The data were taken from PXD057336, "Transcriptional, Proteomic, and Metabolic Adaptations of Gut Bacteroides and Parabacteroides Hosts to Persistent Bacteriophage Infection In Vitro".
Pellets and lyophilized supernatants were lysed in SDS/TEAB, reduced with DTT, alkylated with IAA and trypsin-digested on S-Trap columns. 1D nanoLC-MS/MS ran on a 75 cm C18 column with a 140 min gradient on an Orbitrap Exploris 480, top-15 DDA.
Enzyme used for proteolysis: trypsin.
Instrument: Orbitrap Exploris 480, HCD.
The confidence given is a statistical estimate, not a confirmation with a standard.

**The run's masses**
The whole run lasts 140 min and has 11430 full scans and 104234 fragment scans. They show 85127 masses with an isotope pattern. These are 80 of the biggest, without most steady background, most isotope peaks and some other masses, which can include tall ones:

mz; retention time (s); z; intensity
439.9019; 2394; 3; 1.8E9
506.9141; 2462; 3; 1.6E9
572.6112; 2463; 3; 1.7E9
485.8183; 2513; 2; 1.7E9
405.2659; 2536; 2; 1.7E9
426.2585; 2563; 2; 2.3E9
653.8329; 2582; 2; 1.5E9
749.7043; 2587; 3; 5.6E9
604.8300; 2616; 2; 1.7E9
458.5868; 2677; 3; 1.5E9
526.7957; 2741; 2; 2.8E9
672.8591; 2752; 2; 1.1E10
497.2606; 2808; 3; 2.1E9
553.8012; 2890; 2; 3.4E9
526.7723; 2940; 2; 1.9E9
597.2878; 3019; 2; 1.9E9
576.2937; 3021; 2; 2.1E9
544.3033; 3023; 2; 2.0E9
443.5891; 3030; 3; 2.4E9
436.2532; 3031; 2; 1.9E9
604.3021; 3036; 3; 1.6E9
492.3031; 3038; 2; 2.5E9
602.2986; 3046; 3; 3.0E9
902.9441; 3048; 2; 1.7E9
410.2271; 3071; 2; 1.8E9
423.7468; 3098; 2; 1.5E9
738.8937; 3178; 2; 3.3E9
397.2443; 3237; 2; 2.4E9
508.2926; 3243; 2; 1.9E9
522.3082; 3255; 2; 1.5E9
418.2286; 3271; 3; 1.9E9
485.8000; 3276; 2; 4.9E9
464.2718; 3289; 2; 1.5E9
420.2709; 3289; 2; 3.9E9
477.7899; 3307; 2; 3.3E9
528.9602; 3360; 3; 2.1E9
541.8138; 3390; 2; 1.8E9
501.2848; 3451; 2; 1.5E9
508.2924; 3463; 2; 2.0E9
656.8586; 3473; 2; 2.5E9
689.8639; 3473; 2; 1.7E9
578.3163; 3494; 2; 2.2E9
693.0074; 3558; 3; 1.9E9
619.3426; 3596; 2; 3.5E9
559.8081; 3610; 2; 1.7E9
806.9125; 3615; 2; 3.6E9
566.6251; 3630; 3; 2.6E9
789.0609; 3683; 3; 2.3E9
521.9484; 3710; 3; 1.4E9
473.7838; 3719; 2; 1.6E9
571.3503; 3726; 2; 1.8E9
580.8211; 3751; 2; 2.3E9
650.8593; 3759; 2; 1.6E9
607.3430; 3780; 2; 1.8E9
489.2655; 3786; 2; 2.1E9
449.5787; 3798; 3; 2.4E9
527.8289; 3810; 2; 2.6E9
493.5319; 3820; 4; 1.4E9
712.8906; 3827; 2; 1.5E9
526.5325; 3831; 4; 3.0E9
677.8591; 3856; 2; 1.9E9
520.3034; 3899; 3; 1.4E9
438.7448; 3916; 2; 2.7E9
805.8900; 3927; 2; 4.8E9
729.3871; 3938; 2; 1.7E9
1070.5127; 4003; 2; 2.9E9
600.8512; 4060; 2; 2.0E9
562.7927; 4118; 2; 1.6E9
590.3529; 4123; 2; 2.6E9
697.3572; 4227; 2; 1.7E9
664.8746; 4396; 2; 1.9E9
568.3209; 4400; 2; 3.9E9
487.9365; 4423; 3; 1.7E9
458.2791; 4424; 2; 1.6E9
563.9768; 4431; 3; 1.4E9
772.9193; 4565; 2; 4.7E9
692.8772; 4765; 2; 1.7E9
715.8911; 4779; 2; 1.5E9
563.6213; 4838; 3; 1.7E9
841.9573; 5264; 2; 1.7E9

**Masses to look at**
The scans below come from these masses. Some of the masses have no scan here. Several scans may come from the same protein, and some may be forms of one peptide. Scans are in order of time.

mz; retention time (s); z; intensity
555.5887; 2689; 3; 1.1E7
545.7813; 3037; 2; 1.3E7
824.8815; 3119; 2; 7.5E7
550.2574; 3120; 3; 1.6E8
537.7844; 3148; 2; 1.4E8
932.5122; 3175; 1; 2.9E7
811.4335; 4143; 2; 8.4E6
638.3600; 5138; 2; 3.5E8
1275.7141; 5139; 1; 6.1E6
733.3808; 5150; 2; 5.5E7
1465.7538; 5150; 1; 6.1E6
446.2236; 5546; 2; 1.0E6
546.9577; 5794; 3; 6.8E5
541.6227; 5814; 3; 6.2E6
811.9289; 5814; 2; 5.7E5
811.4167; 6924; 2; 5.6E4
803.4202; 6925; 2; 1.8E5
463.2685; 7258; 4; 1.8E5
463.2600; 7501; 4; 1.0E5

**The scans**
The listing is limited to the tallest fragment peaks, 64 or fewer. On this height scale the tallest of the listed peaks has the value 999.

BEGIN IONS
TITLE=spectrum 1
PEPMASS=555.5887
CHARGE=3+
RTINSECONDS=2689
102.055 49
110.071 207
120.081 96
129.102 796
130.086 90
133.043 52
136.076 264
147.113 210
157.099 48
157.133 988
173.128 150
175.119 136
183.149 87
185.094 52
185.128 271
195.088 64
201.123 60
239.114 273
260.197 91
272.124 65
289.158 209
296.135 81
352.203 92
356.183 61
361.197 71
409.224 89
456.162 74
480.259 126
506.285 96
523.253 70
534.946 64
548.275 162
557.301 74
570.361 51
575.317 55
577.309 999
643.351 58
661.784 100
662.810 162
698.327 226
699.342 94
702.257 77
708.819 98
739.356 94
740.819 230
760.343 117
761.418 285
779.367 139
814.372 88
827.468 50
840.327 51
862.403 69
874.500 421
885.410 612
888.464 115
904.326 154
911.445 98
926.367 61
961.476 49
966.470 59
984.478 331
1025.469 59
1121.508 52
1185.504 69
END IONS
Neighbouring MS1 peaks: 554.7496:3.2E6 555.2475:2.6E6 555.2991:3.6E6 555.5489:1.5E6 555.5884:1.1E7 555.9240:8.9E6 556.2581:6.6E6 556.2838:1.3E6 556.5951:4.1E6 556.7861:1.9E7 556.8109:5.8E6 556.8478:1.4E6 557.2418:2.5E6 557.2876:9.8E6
Peaks accounted for: 577.309 [y5] | 157.133 [a2] | 185.128 [b2] | 740.819 [y13++] | 289.158 [y5++] | 110.071 [imm H] | 779.367 [y7] | 175.119 [y1] | 480.259 [b5] | 661.784 [y11++] | 708.819 [y13-CH4SO++] | 120.081 [imm F] | 739.356 [b7] | 409.224 [y3] | 296.135 [internal-ASH] | 862.403 [y8-CH4SO] | 1185.504 [b11] | 1025.469 [y9] | 1121.508 [y10-CH4SO] | 133.043 [imm C(cam)] | 961.476 [y9-CH4SO]
Interpretation: AIASHC(+57.02)VM(+15.99)SDPASFR
Reliability: 0.99

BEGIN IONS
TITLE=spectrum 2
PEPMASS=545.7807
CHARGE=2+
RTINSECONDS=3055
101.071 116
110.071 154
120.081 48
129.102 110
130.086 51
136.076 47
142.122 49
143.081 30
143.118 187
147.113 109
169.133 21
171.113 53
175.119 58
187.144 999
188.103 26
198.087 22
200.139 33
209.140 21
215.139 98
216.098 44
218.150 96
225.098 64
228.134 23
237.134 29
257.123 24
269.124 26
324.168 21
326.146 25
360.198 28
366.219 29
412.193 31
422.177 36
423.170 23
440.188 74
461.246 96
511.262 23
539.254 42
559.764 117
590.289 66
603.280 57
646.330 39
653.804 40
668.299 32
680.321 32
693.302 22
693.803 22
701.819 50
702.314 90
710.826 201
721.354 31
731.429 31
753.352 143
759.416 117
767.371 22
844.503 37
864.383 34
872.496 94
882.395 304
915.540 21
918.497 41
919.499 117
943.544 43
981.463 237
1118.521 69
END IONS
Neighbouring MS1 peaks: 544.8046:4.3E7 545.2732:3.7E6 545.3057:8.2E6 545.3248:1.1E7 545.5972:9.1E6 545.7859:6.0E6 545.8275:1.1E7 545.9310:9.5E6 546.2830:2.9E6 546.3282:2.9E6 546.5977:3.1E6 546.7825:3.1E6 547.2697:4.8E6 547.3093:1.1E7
Peaks accounted for: 129.102 [y1-H2O] | 147.113 [y1] | 218.150 [y2] | 130.086 [y1-NH3] | 200.139 [y2-H2O] | 721.354 [y7] | 143.081 [b2] | 257.123 [b3]
Interpretation: AANIM(+15.99)LDAGAK
Reliability: 0.90

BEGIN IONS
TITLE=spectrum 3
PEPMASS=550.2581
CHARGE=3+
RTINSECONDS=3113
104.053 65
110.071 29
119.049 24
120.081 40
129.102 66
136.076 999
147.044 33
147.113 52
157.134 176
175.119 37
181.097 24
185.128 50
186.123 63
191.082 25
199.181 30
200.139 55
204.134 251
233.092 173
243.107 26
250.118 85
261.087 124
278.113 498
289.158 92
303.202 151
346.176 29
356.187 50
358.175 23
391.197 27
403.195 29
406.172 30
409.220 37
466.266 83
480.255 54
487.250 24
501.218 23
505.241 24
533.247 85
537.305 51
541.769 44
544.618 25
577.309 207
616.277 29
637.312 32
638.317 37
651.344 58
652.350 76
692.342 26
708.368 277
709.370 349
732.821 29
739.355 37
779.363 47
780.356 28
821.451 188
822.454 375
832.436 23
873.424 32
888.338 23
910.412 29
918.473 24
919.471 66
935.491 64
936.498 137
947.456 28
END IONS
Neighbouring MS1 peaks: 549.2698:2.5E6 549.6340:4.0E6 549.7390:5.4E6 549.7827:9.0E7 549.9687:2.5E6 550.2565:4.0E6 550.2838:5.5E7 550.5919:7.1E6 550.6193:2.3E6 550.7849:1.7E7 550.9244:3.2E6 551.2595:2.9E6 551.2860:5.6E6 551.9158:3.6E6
Relative to scan 1, this peptide measures about 15.99 Da lighter. Recurring here: scan 1's b2, b5, b7, y1, y3, y5, y5++ and y7. Shifted by that mass, divided by the ion's charge: scan 1's y13++ to 732.821.
Peaks accounted for: 577.309 [y5] | 157.134 [a2] | 289.158 [y5++] | 104.053 [imm M] | 480.255 [b5] | 185.128 [b2] | 779.363 [y7] | 120.081 [imm F] | 409.220 [y3] | 739.355 [b7] | 175.119 [y1] | 732.821 [y13++] | 110.071 [imm H] | 910.412 [y8] | 780.356 [y14-H2O++] | 692.342 [y6] | 505.241 [y9++]
Interpretation: AIASHC(+57.02)VMSDPASFR
Reliability: 0.99
Likely co-fragmented peptide: YNLGNAYVGK (2+, m/z 549.78): 147.113 [y1] | 204.134 [y2] | 278.113 [b2] | 303.202 [y3] | 391.197 [b3] | 466.266 [y4] | 537.305 [y5] | 651.344 [y6] | 708.368 [y7] | 821.451 [y8] | 935.491 [y9]

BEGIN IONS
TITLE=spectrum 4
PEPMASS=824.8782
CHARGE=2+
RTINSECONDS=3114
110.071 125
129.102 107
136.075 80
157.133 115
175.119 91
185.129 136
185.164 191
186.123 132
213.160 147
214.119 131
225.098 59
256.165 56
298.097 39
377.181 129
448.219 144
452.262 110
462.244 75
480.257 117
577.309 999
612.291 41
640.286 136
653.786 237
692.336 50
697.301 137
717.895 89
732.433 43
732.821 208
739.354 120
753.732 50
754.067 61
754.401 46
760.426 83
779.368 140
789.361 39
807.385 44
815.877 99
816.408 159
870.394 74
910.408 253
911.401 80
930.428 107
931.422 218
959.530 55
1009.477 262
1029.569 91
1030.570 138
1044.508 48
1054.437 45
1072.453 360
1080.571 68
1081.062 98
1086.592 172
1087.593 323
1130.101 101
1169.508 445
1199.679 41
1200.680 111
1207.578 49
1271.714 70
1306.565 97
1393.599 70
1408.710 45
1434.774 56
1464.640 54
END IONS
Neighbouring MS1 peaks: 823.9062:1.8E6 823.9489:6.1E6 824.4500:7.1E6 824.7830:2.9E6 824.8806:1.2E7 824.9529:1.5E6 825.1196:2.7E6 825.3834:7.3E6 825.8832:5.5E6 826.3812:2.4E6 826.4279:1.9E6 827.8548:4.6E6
The same neutral mass as scan 3, in a different charge state and at about the same time. Recurring here: scan 3's b5, b7, y1, y5, y6, y7, y8 and y13++.
Peaks accounted for: 577.309 [y5] | 1169.508 [b11] | 1072.453 [b10] | 1009.477 [y9] | 910.408 [y8] | 653.786 [y11++] | 732.821 [y13++] | 779.368 [y7] | 697.301 [y12++] | 640.286 [b6] | 185.129 [b2] | 110.071 [imm H] | 739.354 [b7] | 480.257 [b5] | 157.133 [a2] | 452.262 [a5] | 815.877 [p-H2O++] | 1306.565 [y11] | 175.119 [y1] | 462.244 [b5-H2O] | 870.394 [b8] | 1393.599 [y12] | 225.098 [internal-SH] | 256.165 [b3] | 1464.640 [y13] | 692.336 [y6] | 1054.437 [b10-H2O] | 612.291 [a6] | 789.361 [y14++] | 298.097 [internal-HC(+57.02)]
Interpretation: AIASHC(+57.02)VMSDPASFR
Reliability: 0.90
Likely co-fragmented peptide: NVYAIGPTATIRENK (2+, m/z 823.95): 214.119 [b2] | 377.181 [b3] | 448.219 [b4] | 760.426 [y6] | 1029.569 [y9] | 1086.592 [y10] | 1199.679 [y11]

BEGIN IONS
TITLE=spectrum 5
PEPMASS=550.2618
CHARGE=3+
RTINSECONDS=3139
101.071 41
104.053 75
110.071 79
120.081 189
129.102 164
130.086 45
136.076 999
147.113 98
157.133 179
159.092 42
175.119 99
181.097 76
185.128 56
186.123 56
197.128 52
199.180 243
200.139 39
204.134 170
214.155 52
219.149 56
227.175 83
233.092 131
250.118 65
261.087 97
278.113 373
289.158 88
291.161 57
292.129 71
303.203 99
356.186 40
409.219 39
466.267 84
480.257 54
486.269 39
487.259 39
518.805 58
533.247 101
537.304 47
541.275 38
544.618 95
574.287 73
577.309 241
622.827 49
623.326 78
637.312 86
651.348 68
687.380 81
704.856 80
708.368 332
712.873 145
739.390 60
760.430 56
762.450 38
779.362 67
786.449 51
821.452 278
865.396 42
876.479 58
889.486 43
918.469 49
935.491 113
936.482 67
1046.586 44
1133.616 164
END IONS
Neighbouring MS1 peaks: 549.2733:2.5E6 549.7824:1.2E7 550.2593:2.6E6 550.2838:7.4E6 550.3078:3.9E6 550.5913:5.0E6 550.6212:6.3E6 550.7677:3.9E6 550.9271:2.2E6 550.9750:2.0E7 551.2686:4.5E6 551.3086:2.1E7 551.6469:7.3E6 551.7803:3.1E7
Same precursor as scan 3 and at about the same time. Shared peaks include scan 3's b2, b5, y1, y3, y5, y5++ and y7.
Peaks accounted for: 577.309 [y5] | 120.081 [imm F] | 157.133 [a2] | 175.119 [y1] | 289.158 [y5++] | 110.071 [imm H] | 104.053 [imm M] | 779.362 [y7] | 185.128 [b2] | 480.257 [b5] | 409.219 [y3]
Interpretation: AIASHC(+57.02)VMSDPASFR
Reliability: 0.90
Likely co-fragmented peptide: YNLGNAYVGK (2+, m/z 549.78): 147.113 [y1] | 204.134 [y2] | 278.113 [b2] | 303.203 [y3] | 466.267 [y4] | 537.304 [y5] | 651.348 [y6] | 708.368 [y7] | 821.452 [y8] | 935.491 [y9]

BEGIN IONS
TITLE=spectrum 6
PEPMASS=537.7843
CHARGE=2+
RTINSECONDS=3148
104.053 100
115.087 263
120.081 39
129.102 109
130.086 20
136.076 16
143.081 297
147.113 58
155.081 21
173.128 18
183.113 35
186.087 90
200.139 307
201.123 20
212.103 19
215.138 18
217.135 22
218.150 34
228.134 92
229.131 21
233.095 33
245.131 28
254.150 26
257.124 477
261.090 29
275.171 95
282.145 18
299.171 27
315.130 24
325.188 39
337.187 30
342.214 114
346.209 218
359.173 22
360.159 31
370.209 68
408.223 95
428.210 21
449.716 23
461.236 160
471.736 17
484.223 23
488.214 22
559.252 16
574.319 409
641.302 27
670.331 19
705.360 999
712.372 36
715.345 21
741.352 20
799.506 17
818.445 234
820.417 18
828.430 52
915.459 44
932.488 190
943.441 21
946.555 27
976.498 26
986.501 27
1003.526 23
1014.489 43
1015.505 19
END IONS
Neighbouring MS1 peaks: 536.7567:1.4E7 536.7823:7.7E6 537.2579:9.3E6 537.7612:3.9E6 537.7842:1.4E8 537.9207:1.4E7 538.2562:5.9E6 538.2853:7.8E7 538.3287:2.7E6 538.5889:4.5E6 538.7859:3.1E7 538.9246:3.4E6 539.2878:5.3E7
Compared with scan 2, this peptide measures about 15.99 Da lighter. The peaks in common include scan 2's b2, b3, y1 and y2. Shifted by that mass: that scan's y7 to 705.360.
Peaks accounted for: 705.360 [y7] | 257.124 [b3] | 574.319 [y6] | 200.139 [y2-H2O] | 143.081 [b2] | 115.087 [a2] | 818.445 [y8] | 346.209 [y4] | 932.488 [y9] | 461.236 [y5] | 342.214 [a4] | 129.102 [y1-H2O] | 104.053 [imm M] | 275.171 [y3] | 228.134 [internal-NI] | 186.087 [internal-AN] | 370.209 [b4] | 147.113 [y1] | 915.459 [y9-NH3] | 218.150 [y2] | 360.159 [internal-MLD] | 245.131 [internal-IM] | 986.501 [y10-NH3] | 299.171 [internal-ANI] | 315.130 [internal-DAGA] | 1003.526 [y10] | 484.223 [b5-NH3] | 359.173 [internal-NIM] | 217.135 [internal-IM-CO] | 229.131 [a3] | 130.086 [y1-NH3] | 201.123 [y2-NH3]
Interpretation: AANIMLDAGAK
Reliability: 0.99

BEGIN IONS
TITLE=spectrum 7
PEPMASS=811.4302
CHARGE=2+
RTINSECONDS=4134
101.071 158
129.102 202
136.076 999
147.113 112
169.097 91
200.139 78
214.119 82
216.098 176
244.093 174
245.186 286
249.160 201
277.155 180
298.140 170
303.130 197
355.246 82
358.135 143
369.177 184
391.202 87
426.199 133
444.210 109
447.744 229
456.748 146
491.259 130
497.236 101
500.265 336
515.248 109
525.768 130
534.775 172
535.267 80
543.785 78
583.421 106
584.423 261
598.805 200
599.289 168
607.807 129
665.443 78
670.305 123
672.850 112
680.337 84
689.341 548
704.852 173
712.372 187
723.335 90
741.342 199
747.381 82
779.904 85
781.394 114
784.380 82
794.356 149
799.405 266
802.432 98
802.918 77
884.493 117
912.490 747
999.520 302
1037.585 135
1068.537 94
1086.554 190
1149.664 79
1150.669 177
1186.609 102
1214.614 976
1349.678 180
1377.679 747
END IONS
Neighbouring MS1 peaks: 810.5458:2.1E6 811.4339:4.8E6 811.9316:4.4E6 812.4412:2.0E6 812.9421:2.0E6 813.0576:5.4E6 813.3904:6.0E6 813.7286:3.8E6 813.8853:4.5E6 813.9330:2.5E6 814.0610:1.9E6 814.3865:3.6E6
Peaks accounted for: 136.076 [imm Y] | 1214.614 [b11] | 1377.679 [b12] | 912.490 [b8] | 689.341 [b12++] | 500.265 [b9++] | 999.520 [b9] | 245.186 [y2] | 799.405 [b7] | 447.744 [b8-H2O++] | 249.160 [internal-YI-CO] | 598.805 [b11-H2O++] | 303.130 [internal-SSQ] | 1086.554 [b10] | 712.372 [b6] | 1349.678 [a12] | 277.155 [internal-YI] | 216.098 [internal-SQ] | 244.093 [internal-NE] | 534.775 [b10-H2O++] | 101.071 [imm Q] | 456.748 [b8++] | 358.135 [internal-NNE] | 491.259 [b9-H2O++] | 607.807 [b11++] | 884.493 [a8] | 781.394 [b7-H2O] | 444.210 [internal-NESI] | 802.432 [p-H2O++] | 1068.537 [b10-H2O] | 391.202 [b7-H2O++] | 680.337 [b12-H2O++] | 355.246 [b3] | 214.119 [internal-VN] | 535.267 [b10-NH3++] | 543.785 [b10++] | 802.918 [p-NH3++]
Interpretation: RVVNNESISSQYII
Reliability: 0.99

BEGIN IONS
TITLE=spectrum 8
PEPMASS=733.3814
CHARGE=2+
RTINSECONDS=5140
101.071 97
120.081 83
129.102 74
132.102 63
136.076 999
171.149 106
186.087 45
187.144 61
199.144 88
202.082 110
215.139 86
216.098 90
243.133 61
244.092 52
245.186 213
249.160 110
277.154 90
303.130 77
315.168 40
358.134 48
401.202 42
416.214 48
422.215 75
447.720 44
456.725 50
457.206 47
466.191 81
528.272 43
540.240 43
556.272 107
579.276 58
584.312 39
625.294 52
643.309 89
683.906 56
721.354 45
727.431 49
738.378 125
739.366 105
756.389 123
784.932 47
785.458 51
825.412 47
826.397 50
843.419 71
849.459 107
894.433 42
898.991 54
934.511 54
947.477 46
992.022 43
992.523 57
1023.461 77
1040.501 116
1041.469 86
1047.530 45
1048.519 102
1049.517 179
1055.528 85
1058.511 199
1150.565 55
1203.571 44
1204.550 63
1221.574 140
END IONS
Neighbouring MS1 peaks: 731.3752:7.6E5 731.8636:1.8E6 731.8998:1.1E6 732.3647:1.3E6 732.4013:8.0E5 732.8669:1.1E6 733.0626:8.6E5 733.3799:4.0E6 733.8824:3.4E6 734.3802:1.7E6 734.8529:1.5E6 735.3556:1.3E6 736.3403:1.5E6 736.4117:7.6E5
Compared with scan 7, the neutral mass is about 156.10 Da lighter. The peaks in common include scan 7's y2. Shifted by that mass: that scan's b3 to 199.144 (b2 here), b6 to 556.272 (b5 here), b7 to 643.309 (b6 here), b8 to 756.389 (b7 here), b9 to 843.419 (b8 here).
Peaks accounted for: 136.076 [imm Y] | 245.186 [y2] | 1058.511 [b10] | 1221.574 [b11] | 738.378 [b7-H2O] | 756.389 [b7] | 1040.501 [b10-H2O] | 249.160 [internal-YI-CO] | 556.272 [b5] | 171.149 [a2] | 739.366 [b7-NH3] | 101.071 [imm Q] | 216.098 [internal-SQ] | 277.154 [internal-YI] | 643.309 [b6] | 199.144 [b2] | 466.191 [internal-SSQY] | 303.130 [internal-SSQ] | 843.419 [b8] | 1204.550 [b11-NH3] | 132.102 [y1] | 244.092 [internal-NE] | 625.294 [b6-H2O] | 826.397 [b8-NH3] | 416.214 [internal-ISSQ] | 358.134 [internal-NNE] | 457.206 [internal-VNNE] | 825.412 [b8-H2O] | 1203.571 [b11-H2O]
Interpretation: VVNNESISSQYII
Reliability: 0.99

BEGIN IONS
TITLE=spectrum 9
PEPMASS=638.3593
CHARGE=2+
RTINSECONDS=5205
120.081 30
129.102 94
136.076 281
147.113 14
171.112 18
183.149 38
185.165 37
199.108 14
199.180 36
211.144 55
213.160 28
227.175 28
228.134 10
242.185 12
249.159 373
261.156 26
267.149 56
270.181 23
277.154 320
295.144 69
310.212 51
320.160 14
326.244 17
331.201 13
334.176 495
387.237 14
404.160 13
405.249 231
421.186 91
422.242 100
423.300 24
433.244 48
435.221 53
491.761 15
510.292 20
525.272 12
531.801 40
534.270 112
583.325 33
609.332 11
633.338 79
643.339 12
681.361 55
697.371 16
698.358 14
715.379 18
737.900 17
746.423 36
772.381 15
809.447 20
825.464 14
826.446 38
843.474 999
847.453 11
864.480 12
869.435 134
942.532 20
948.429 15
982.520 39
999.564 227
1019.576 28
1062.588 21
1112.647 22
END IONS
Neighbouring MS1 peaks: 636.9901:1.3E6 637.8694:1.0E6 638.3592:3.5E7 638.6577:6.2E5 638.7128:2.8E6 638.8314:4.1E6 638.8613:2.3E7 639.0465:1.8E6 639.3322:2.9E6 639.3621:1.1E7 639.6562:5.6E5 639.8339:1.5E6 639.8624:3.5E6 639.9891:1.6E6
Peaks accounted for: 843.474 [y7] | 334.176 [b3] | 249.159 [a2] | 277.154 [b2] | 136.076 [imm Y] | 405.249 [a4] | 999.564 [y9] | 534.270 [y4] | 422.242 [y7++] | 129.102 [y1-H2O] | 421.186 [y3] | 633.338 [y5] | 211.144 [internal-PL] | 310.212 [internal-VPL] | 433.244 [b4] | 826.446 [y7-NH3] | 183.149 [internal-PL-CO] | 185.165 [internal-LV-CO] | 746.423 [y6] | 583.325 [internal-PLVLC(+57.02)] | 213.160 [internal-LV] | 261.156 [y2] | 423.300 [internal-PLVL] | 270.181 [internal-LGV] | 1112.647 [y10] | 171.112 [internal-LG] | 326.244 [internal-LVL] | 697.371 [internal-PLVLC(+57.02)N] | 147.113 [y1] | 404.160 [y3-NH3]
Interpretation: YLGVPLVLC(+57.02)NK
Reliability: 0.99
Likely co-fragmented peptide: FFLPEEEIPR (2+, m/z 638.83): 295.144 [b2] | 643.339 [y5] | 772.381 [y6] | 869.435 [y7] | 982.520 [y8]

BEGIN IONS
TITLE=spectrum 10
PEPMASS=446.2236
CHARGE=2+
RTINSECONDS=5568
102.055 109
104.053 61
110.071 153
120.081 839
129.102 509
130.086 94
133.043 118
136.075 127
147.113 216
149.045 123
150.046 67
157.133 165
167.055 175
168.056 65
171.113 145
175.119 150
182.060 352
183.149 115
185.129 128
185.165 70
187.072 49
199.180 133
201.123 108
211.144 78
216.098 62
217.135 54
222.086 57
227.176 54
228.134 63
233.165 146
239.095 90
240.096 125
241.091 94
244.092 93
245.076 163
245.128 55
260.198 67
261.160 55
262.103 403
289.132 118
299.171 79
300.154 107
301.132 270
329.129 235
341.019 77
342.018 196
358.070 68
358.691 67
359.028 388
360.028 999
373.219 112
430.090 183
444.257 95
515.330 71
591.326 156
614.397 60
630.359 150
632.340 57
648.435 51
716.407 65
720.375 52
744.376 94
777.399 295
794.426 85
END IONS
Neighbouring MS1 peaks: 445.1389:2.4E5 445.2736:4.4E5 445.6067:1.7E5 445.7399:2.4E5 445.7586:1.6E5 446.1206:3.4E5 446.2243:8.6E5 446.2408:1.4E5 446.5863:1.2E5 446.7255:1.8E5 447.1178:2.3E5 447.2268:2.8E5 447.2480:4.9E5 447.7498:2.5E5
Peaks accounted for: no assignments
Interpretation: unassigned

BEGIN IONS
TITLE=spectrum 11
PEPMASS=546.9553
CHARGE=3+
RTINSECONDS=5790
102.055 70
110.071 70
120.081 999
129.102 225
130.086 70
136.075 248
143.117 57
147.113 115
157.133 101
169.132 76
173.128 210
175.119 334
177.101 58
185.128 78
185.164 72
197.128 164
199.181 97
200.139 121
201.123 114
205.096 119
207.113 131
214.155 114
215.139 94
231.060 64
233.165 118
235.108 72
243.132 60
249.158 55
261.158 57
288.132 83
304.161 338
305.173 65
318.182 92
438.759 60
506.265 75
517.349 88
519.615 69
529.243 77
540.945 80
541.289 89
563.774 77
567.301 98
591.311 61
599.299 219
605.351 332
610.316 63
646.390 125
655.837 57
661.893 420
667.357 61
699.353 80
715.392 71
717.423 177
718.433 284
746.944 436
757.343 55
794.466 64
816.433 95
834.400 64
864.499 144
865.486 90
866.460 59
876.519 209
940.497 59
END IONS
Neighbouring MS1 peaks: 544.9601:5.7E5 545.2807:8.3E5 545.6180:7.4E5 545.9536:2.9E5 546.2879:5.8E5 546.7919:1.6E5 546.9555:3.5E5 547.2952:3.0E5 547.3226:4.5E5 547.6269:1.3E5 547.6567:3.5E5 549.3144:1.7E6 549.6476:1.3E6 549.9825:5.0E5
Peaks accounted for: 120.081 [imm F] | 175.119 [y1] | 599.299 [y10++] | 717.423 [y6] | 864.499 [y7] | 646.390 [y5] | 200.139 [y3-NH3++] | 214.155 [a2] | 567.301 [y10-CH4SO++] | 541.289 [p-NH3+++] | 517.349 [y4] | 699.353 [y12++] | 540.945 [p-H2O+++] | 563.774 [y9++] | 506.265 [y8++] | 102.055 [imm E] | 610.316 [b6-H2O] | 667.357 [y12-CH4SO++] | 655.837 [y11++] | 757.343 [b7-H2O]
Interpretation: QLSIADM(+15.99)FAETIKR
Reliability: 0.99

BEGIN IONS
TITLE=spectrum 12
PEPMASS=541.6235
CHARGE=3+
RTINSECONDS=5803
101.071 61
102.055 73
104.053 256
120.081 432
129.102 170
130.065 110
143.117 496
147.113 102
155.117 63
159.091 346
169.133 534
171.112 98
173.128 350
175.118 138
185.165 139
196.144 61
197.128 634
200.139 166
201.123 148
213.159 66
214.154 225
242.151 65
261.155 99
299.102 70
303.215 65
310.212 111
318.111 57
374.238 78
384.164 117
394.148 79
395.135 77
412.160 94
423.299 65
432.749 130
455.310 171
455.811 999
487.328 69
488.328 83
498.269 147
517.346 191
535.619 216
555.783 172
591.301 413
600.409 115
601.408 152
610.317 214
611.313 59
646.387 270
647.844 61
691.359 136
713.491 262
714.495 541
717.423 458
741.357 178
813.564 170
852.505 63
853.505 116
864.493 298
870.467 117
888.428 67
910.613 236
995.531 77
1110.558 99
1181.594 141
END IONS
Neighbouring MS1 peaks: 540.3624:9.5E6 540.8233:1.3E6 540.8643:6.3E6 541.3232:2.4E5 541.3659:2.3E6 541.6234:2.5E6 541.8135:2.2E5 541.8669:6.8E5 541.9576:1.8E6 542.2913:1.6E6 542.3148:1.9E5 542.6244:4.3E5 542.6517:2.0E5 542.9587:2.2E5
Relative to scan 11, the neutral mass is about 16.00 Da lighter. Shared peaks include scan 11's y1, y4, y5, y6 and y7. Moved by the same mass, divided by the ion's charge: that scan's y8++ to 498.269, y9++ to 555.783, y10++ to 591.301, y11++ to 647.844, y12++ to 691.359.
Peaks accounted for: 717.423 [y6] | 120.081 [imm F] | 591.301 [y10++] | 864.493 [y7] | 646.387 [y5] | 104.053 [imm M] | 214.154 [a2] | 535.619 [p-H2O+++] | 610.317 [b6-H2O] | 517.346 [y4] | 741.357 [b7-H2O] | 555.783 [y9++] | 200.139 [y3-NH3++] | 498.269 [y8++] | 1181.594 [y10] | 175.118 [y1] | 691.359 [y12++] | 432.749 [y7++] | 1110.558 [y9] | 995.531 [y8] | 102.055 [imm E] | 888.428 [b8-H2O] | 303.215 [y2] | 242.151 [b2] | 647.844 [y11++] | 101.071 [a1] | 318.111 [internal-ADM]
Interpretation: QLSIADMFAETIKR
Reliability: 0.99

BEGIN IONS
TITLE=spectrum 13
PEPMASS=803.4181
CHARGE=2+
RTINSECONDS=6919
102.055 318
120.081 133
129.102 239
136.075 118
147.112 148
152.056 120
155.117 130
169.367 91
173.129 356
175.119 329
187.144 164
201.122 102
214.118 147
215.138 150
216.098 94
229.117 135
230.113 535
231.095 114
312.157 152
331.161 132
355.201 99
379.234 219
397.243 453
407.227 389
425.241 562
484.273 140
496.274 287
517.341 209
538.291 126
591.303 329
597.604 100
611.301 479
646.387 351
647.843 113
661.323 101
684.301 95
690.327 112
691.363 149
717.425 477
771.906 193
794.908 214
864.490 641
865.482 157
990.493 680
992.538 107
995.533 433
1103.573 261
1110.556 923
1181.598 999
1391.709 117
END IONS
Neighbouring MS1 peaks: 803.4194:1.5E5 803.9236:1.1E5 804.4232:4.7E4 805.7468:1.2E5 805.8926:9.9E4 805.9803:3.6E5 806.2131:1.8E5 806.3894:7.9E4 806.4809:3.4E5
Compared with scan 12, this peptide measures about 17.03 Da lighter. Shared peaks include that scan's y6, y7, y8, y9, y10, y10++, y11++ and y12++.
Peaks accounted for: 1181.598 [y10] | 1110.556 [y9] | 864.490 [y7] | 425.241 [b4] | 611.301 [b6] | 717.425 [y6] | 397.243 [a4] | 995.533 [y8] | 407.227 [b4-H2O] | 173.129 [internal-LS-CO] | 646.387 [y5] | 591.303 [y10++] | 175.119 [y1] | 102.055 [imm E] | 496.274 [b5] | 794.908 [p-NH3++] | 517.341 [y4] | 187.144 [internal-TI-CO] | 312.157 [b3] | 215.138 [internal-TI] | 691.363 [y12++] | 120.081 [imm F] | 647.843 [y11++] | 201.122 [internal-LS]
Interpretation: (-17.03)-QLSIADMFAETIKR
Reliability: 0.99

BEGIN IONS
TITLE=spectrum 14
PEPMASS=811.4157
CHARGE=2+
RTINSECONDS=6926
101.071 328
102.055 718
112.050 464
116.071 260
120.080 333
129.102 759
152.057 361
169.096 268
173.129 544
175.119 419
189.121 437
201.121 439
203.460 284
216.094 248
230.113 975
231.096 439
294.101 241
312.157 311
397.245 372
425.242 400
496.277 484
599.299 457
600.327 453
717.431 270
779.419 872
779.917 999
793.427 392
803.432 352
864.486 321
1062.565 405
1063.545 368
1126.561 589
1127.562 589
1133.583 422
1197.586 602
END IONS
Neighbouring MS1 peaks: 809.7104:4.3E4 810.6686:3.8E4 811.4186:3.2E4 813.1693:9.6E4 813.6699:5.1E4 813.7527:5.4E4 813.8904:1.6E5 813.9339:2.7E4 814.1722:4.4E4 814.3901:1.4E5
Relative to scan 13, this peptide measures about 16.00 Da heavier. Recurring here: that scan's b3, b4, b5, y1, y6 and y7. Moved by the same mass, divided by the ion's charge: scan 13's y9 to 1126.561, y10 to 1197.586, y10++ to 599.299.
Peaks accounted for: 779.917 [p-CH4SO++ isotope] | 779.419 [p-CH4SO++] | 102.055 [imm E] | 1197.586 [y10] | 1127.562 [y9 isotope] | 1126.561 [y9] | 496.277 [b5] | 599.299 [y10++] | 175.119 [y1] | 1062.565 [y9-CH4SO] | 425.242 [b4] | 397.245 [a4] | 120.080 [imm F] | 101.071 [imm Q] | 864.486 [y7] | 312.157 [b3] | 717.431 [y6]
Interpretation: (-17.03)-QLSIADM(+15.99)FAETIKR
Reliability: 0.90

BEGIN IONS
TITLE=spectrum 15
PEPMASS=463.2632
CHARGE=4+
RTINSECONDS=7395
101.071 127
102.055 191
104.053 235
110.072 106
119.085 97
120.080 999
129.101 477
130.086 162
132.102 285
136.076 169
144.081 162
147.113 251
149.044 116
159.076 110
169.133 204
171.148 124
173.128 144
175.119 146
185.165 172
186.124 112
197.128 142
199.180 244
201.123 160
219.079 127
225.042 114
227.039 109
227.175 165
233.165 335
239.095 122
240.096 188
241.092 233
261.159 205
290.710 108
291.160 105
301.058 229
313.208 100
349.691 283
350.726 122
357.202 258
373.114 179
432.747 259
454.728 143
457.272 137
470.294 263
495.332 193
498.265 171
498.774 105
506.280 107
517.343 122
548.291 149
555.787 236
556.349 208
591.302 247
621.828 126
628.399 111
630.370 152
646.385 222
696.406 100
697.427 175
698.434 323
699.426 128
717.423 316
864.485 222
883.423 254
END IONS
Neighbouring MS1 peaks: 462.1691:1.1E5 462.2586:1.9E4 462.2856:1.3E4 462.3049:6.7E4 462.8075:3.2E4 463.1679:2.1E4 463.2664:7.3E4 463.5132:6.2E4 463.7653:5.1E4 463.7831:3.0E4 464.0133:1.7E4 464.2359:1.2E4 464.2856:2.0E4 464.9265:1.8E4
Relative to scan 12, this peptide measures about 227.18 Da heavier. The peaks in common include that scan's y4, y5, y6, y7, y7++, y8++, y9++ and y10++.
Peaks accounted for: 120.080 [imm F] | 717.423 [y6] | 432.747 [y7++] | 591.302 [y10++] | 555.787 [y9++] | 104.053 [imm M] | 864.485 [y7] | 646.385 [y5] | 556.349 [b5] | 102.055 [imm E] | 498.265 [y8++] | 175.119 [y1] | 457.272 [internal-KQLS] | 699.426 [y6-H2O] | 101.071 [imm Q] | 517.343 [y4]
Interpretation: VKQLSIADMFAETIKR
Reliability: 0.90

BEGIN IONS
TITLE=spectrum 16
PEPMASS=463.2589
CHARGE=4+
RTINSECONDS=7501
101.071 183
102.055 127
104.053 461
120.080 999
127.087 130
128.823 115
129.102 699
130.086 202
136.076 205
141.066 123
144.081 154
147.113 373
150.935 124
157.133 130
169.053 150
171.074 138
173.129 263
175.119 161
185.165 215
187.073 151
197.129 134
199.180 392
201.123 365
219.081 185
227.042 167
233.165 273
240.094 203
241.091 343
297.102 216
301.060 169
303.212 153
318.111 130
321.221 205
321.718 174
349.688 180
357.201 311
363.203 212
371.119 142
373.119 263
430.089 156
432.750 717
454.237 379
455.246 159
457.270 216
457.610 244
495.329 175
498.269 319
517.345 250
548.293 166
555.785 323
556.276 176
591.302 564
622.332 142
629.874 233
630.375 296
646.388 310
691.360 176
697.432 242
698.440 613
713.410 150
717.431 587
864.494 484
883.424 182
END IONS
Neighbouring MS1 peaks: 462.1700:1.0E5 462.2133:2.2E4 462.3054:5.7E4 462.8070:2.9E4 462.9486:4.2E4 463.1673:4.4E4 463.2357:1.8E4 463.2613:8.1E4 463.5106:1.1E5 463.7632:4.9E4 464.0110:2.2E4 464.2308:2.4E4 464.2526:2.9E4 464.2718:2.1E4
Same precursor as scan 15, but 2 min later. Shared peaks include scan 15's y4, y5, y6, y7, y7++, y8++, y9++ and y10++.
Peaks accounted for: 120.080 [imm F] | 432.750 [y7++] | 717.431 [y6] | 591.302 [y10++] | 864.494 [y7] | 104.053 [imm M] | 555.785 [y9++] | 498.269 [y8++] | 646.388 [y5] | 517.345 [y4] | 101.071 [imm Q] | 691.360 [y12++] | 175.119 [y1] | 303.212 [y2] | 318.111 [internal-ADM] | 102.055 [imm E]
Interpretation: VKQLSIADMFAETIKR
Reliability: 0.99

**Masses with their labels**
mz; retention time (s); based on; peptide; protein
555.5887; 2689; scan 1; AIASHC(+57.02)VM(+15.99)SDPASFR; ribose-phosphate diphosphokinase (A0A139LI78)
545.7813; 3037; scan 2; AANIM(+15.99)LDAGAK; ribose-phosphate diphosphokinase (A0A139LI78)
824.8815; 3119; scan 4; AIASHC(+57.02)VMSDPASFR; ribose-phosphate diphosphokinase (A0A139LI78)
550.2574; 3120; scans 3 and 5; AIASHC(+57.02)VMSDPASFR; ribose-phosphate diphosphokinase (A0A139LI78)
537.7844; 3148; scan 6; AANIMLDAGAK; ribose-phosphate diphosphokinase (A0A139LI78)
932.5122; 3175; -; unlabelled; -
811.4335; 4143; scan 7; RVVNNESISSQYII; ribose-phosphate diphosphokinase (A0A139LI78)
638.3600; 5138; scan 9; YLGVPLVLC(+57.02)NK; ribose-phosphate diphosphokinase (A0A139LI78)
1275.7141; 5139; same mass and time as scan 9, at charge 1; YLGVPLVLC(+57.02)NK; ribose-phosphate diphosphokinase (A0A139LI78)
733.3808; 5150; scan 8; VVNNESISSQYII; ribose-phosphate diphosphokinase (A0A139LI78)
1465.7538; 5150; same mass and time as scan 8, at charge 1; VVNNESISSQYII; ribose-phosphate diphosphokinase (A0A139LI78)
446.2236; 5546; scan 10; unlabelled; -
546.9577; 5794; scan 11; QLSIADM(+15.99)FAETIKR; ribose-phosphate diphosphokinase (A0A139LI78)
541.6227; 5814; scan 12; QLSIADMFAETIKR; ribose-phosphate diphosphokinase (A0A139LI78)
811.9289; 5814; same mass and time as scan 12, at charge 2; QLSIADMFAETIKR; ribose-phosphate diphosphokinase (A0A139LI78)
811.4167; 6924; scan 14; (-17.03)-QLSIADM(+15.99)FAETIKR; ribose-phosphate diphosphokinase (A0A139LI78)
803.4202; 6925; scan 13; (-17.03)-QLSIADMFAETIKR; ribose-phosphate diphosphokinase (A0A139LI78)
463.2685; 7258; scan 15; VKQLSIADMFAETIKR; ribose-phosphate diphosphokinase (A0A139LI78)
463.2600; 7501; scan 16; VKQLSIADMFAETIKR; ribose-phosphate diphosphokinase (A0A139LI78)

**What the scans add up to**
- Scans 1, 2, 3, 4, 5, 6, 7, 8, 9, 11, 12, 13, 14, 15 and 16: 7 peptides of ribose-phosphate diphosphokinase (HMPREF2531_02219, A0A139LI78, Bacteroides intestinalis). These scans cover residues 184-194, 232-242, 246-260 and 284-312 of its 312 residues.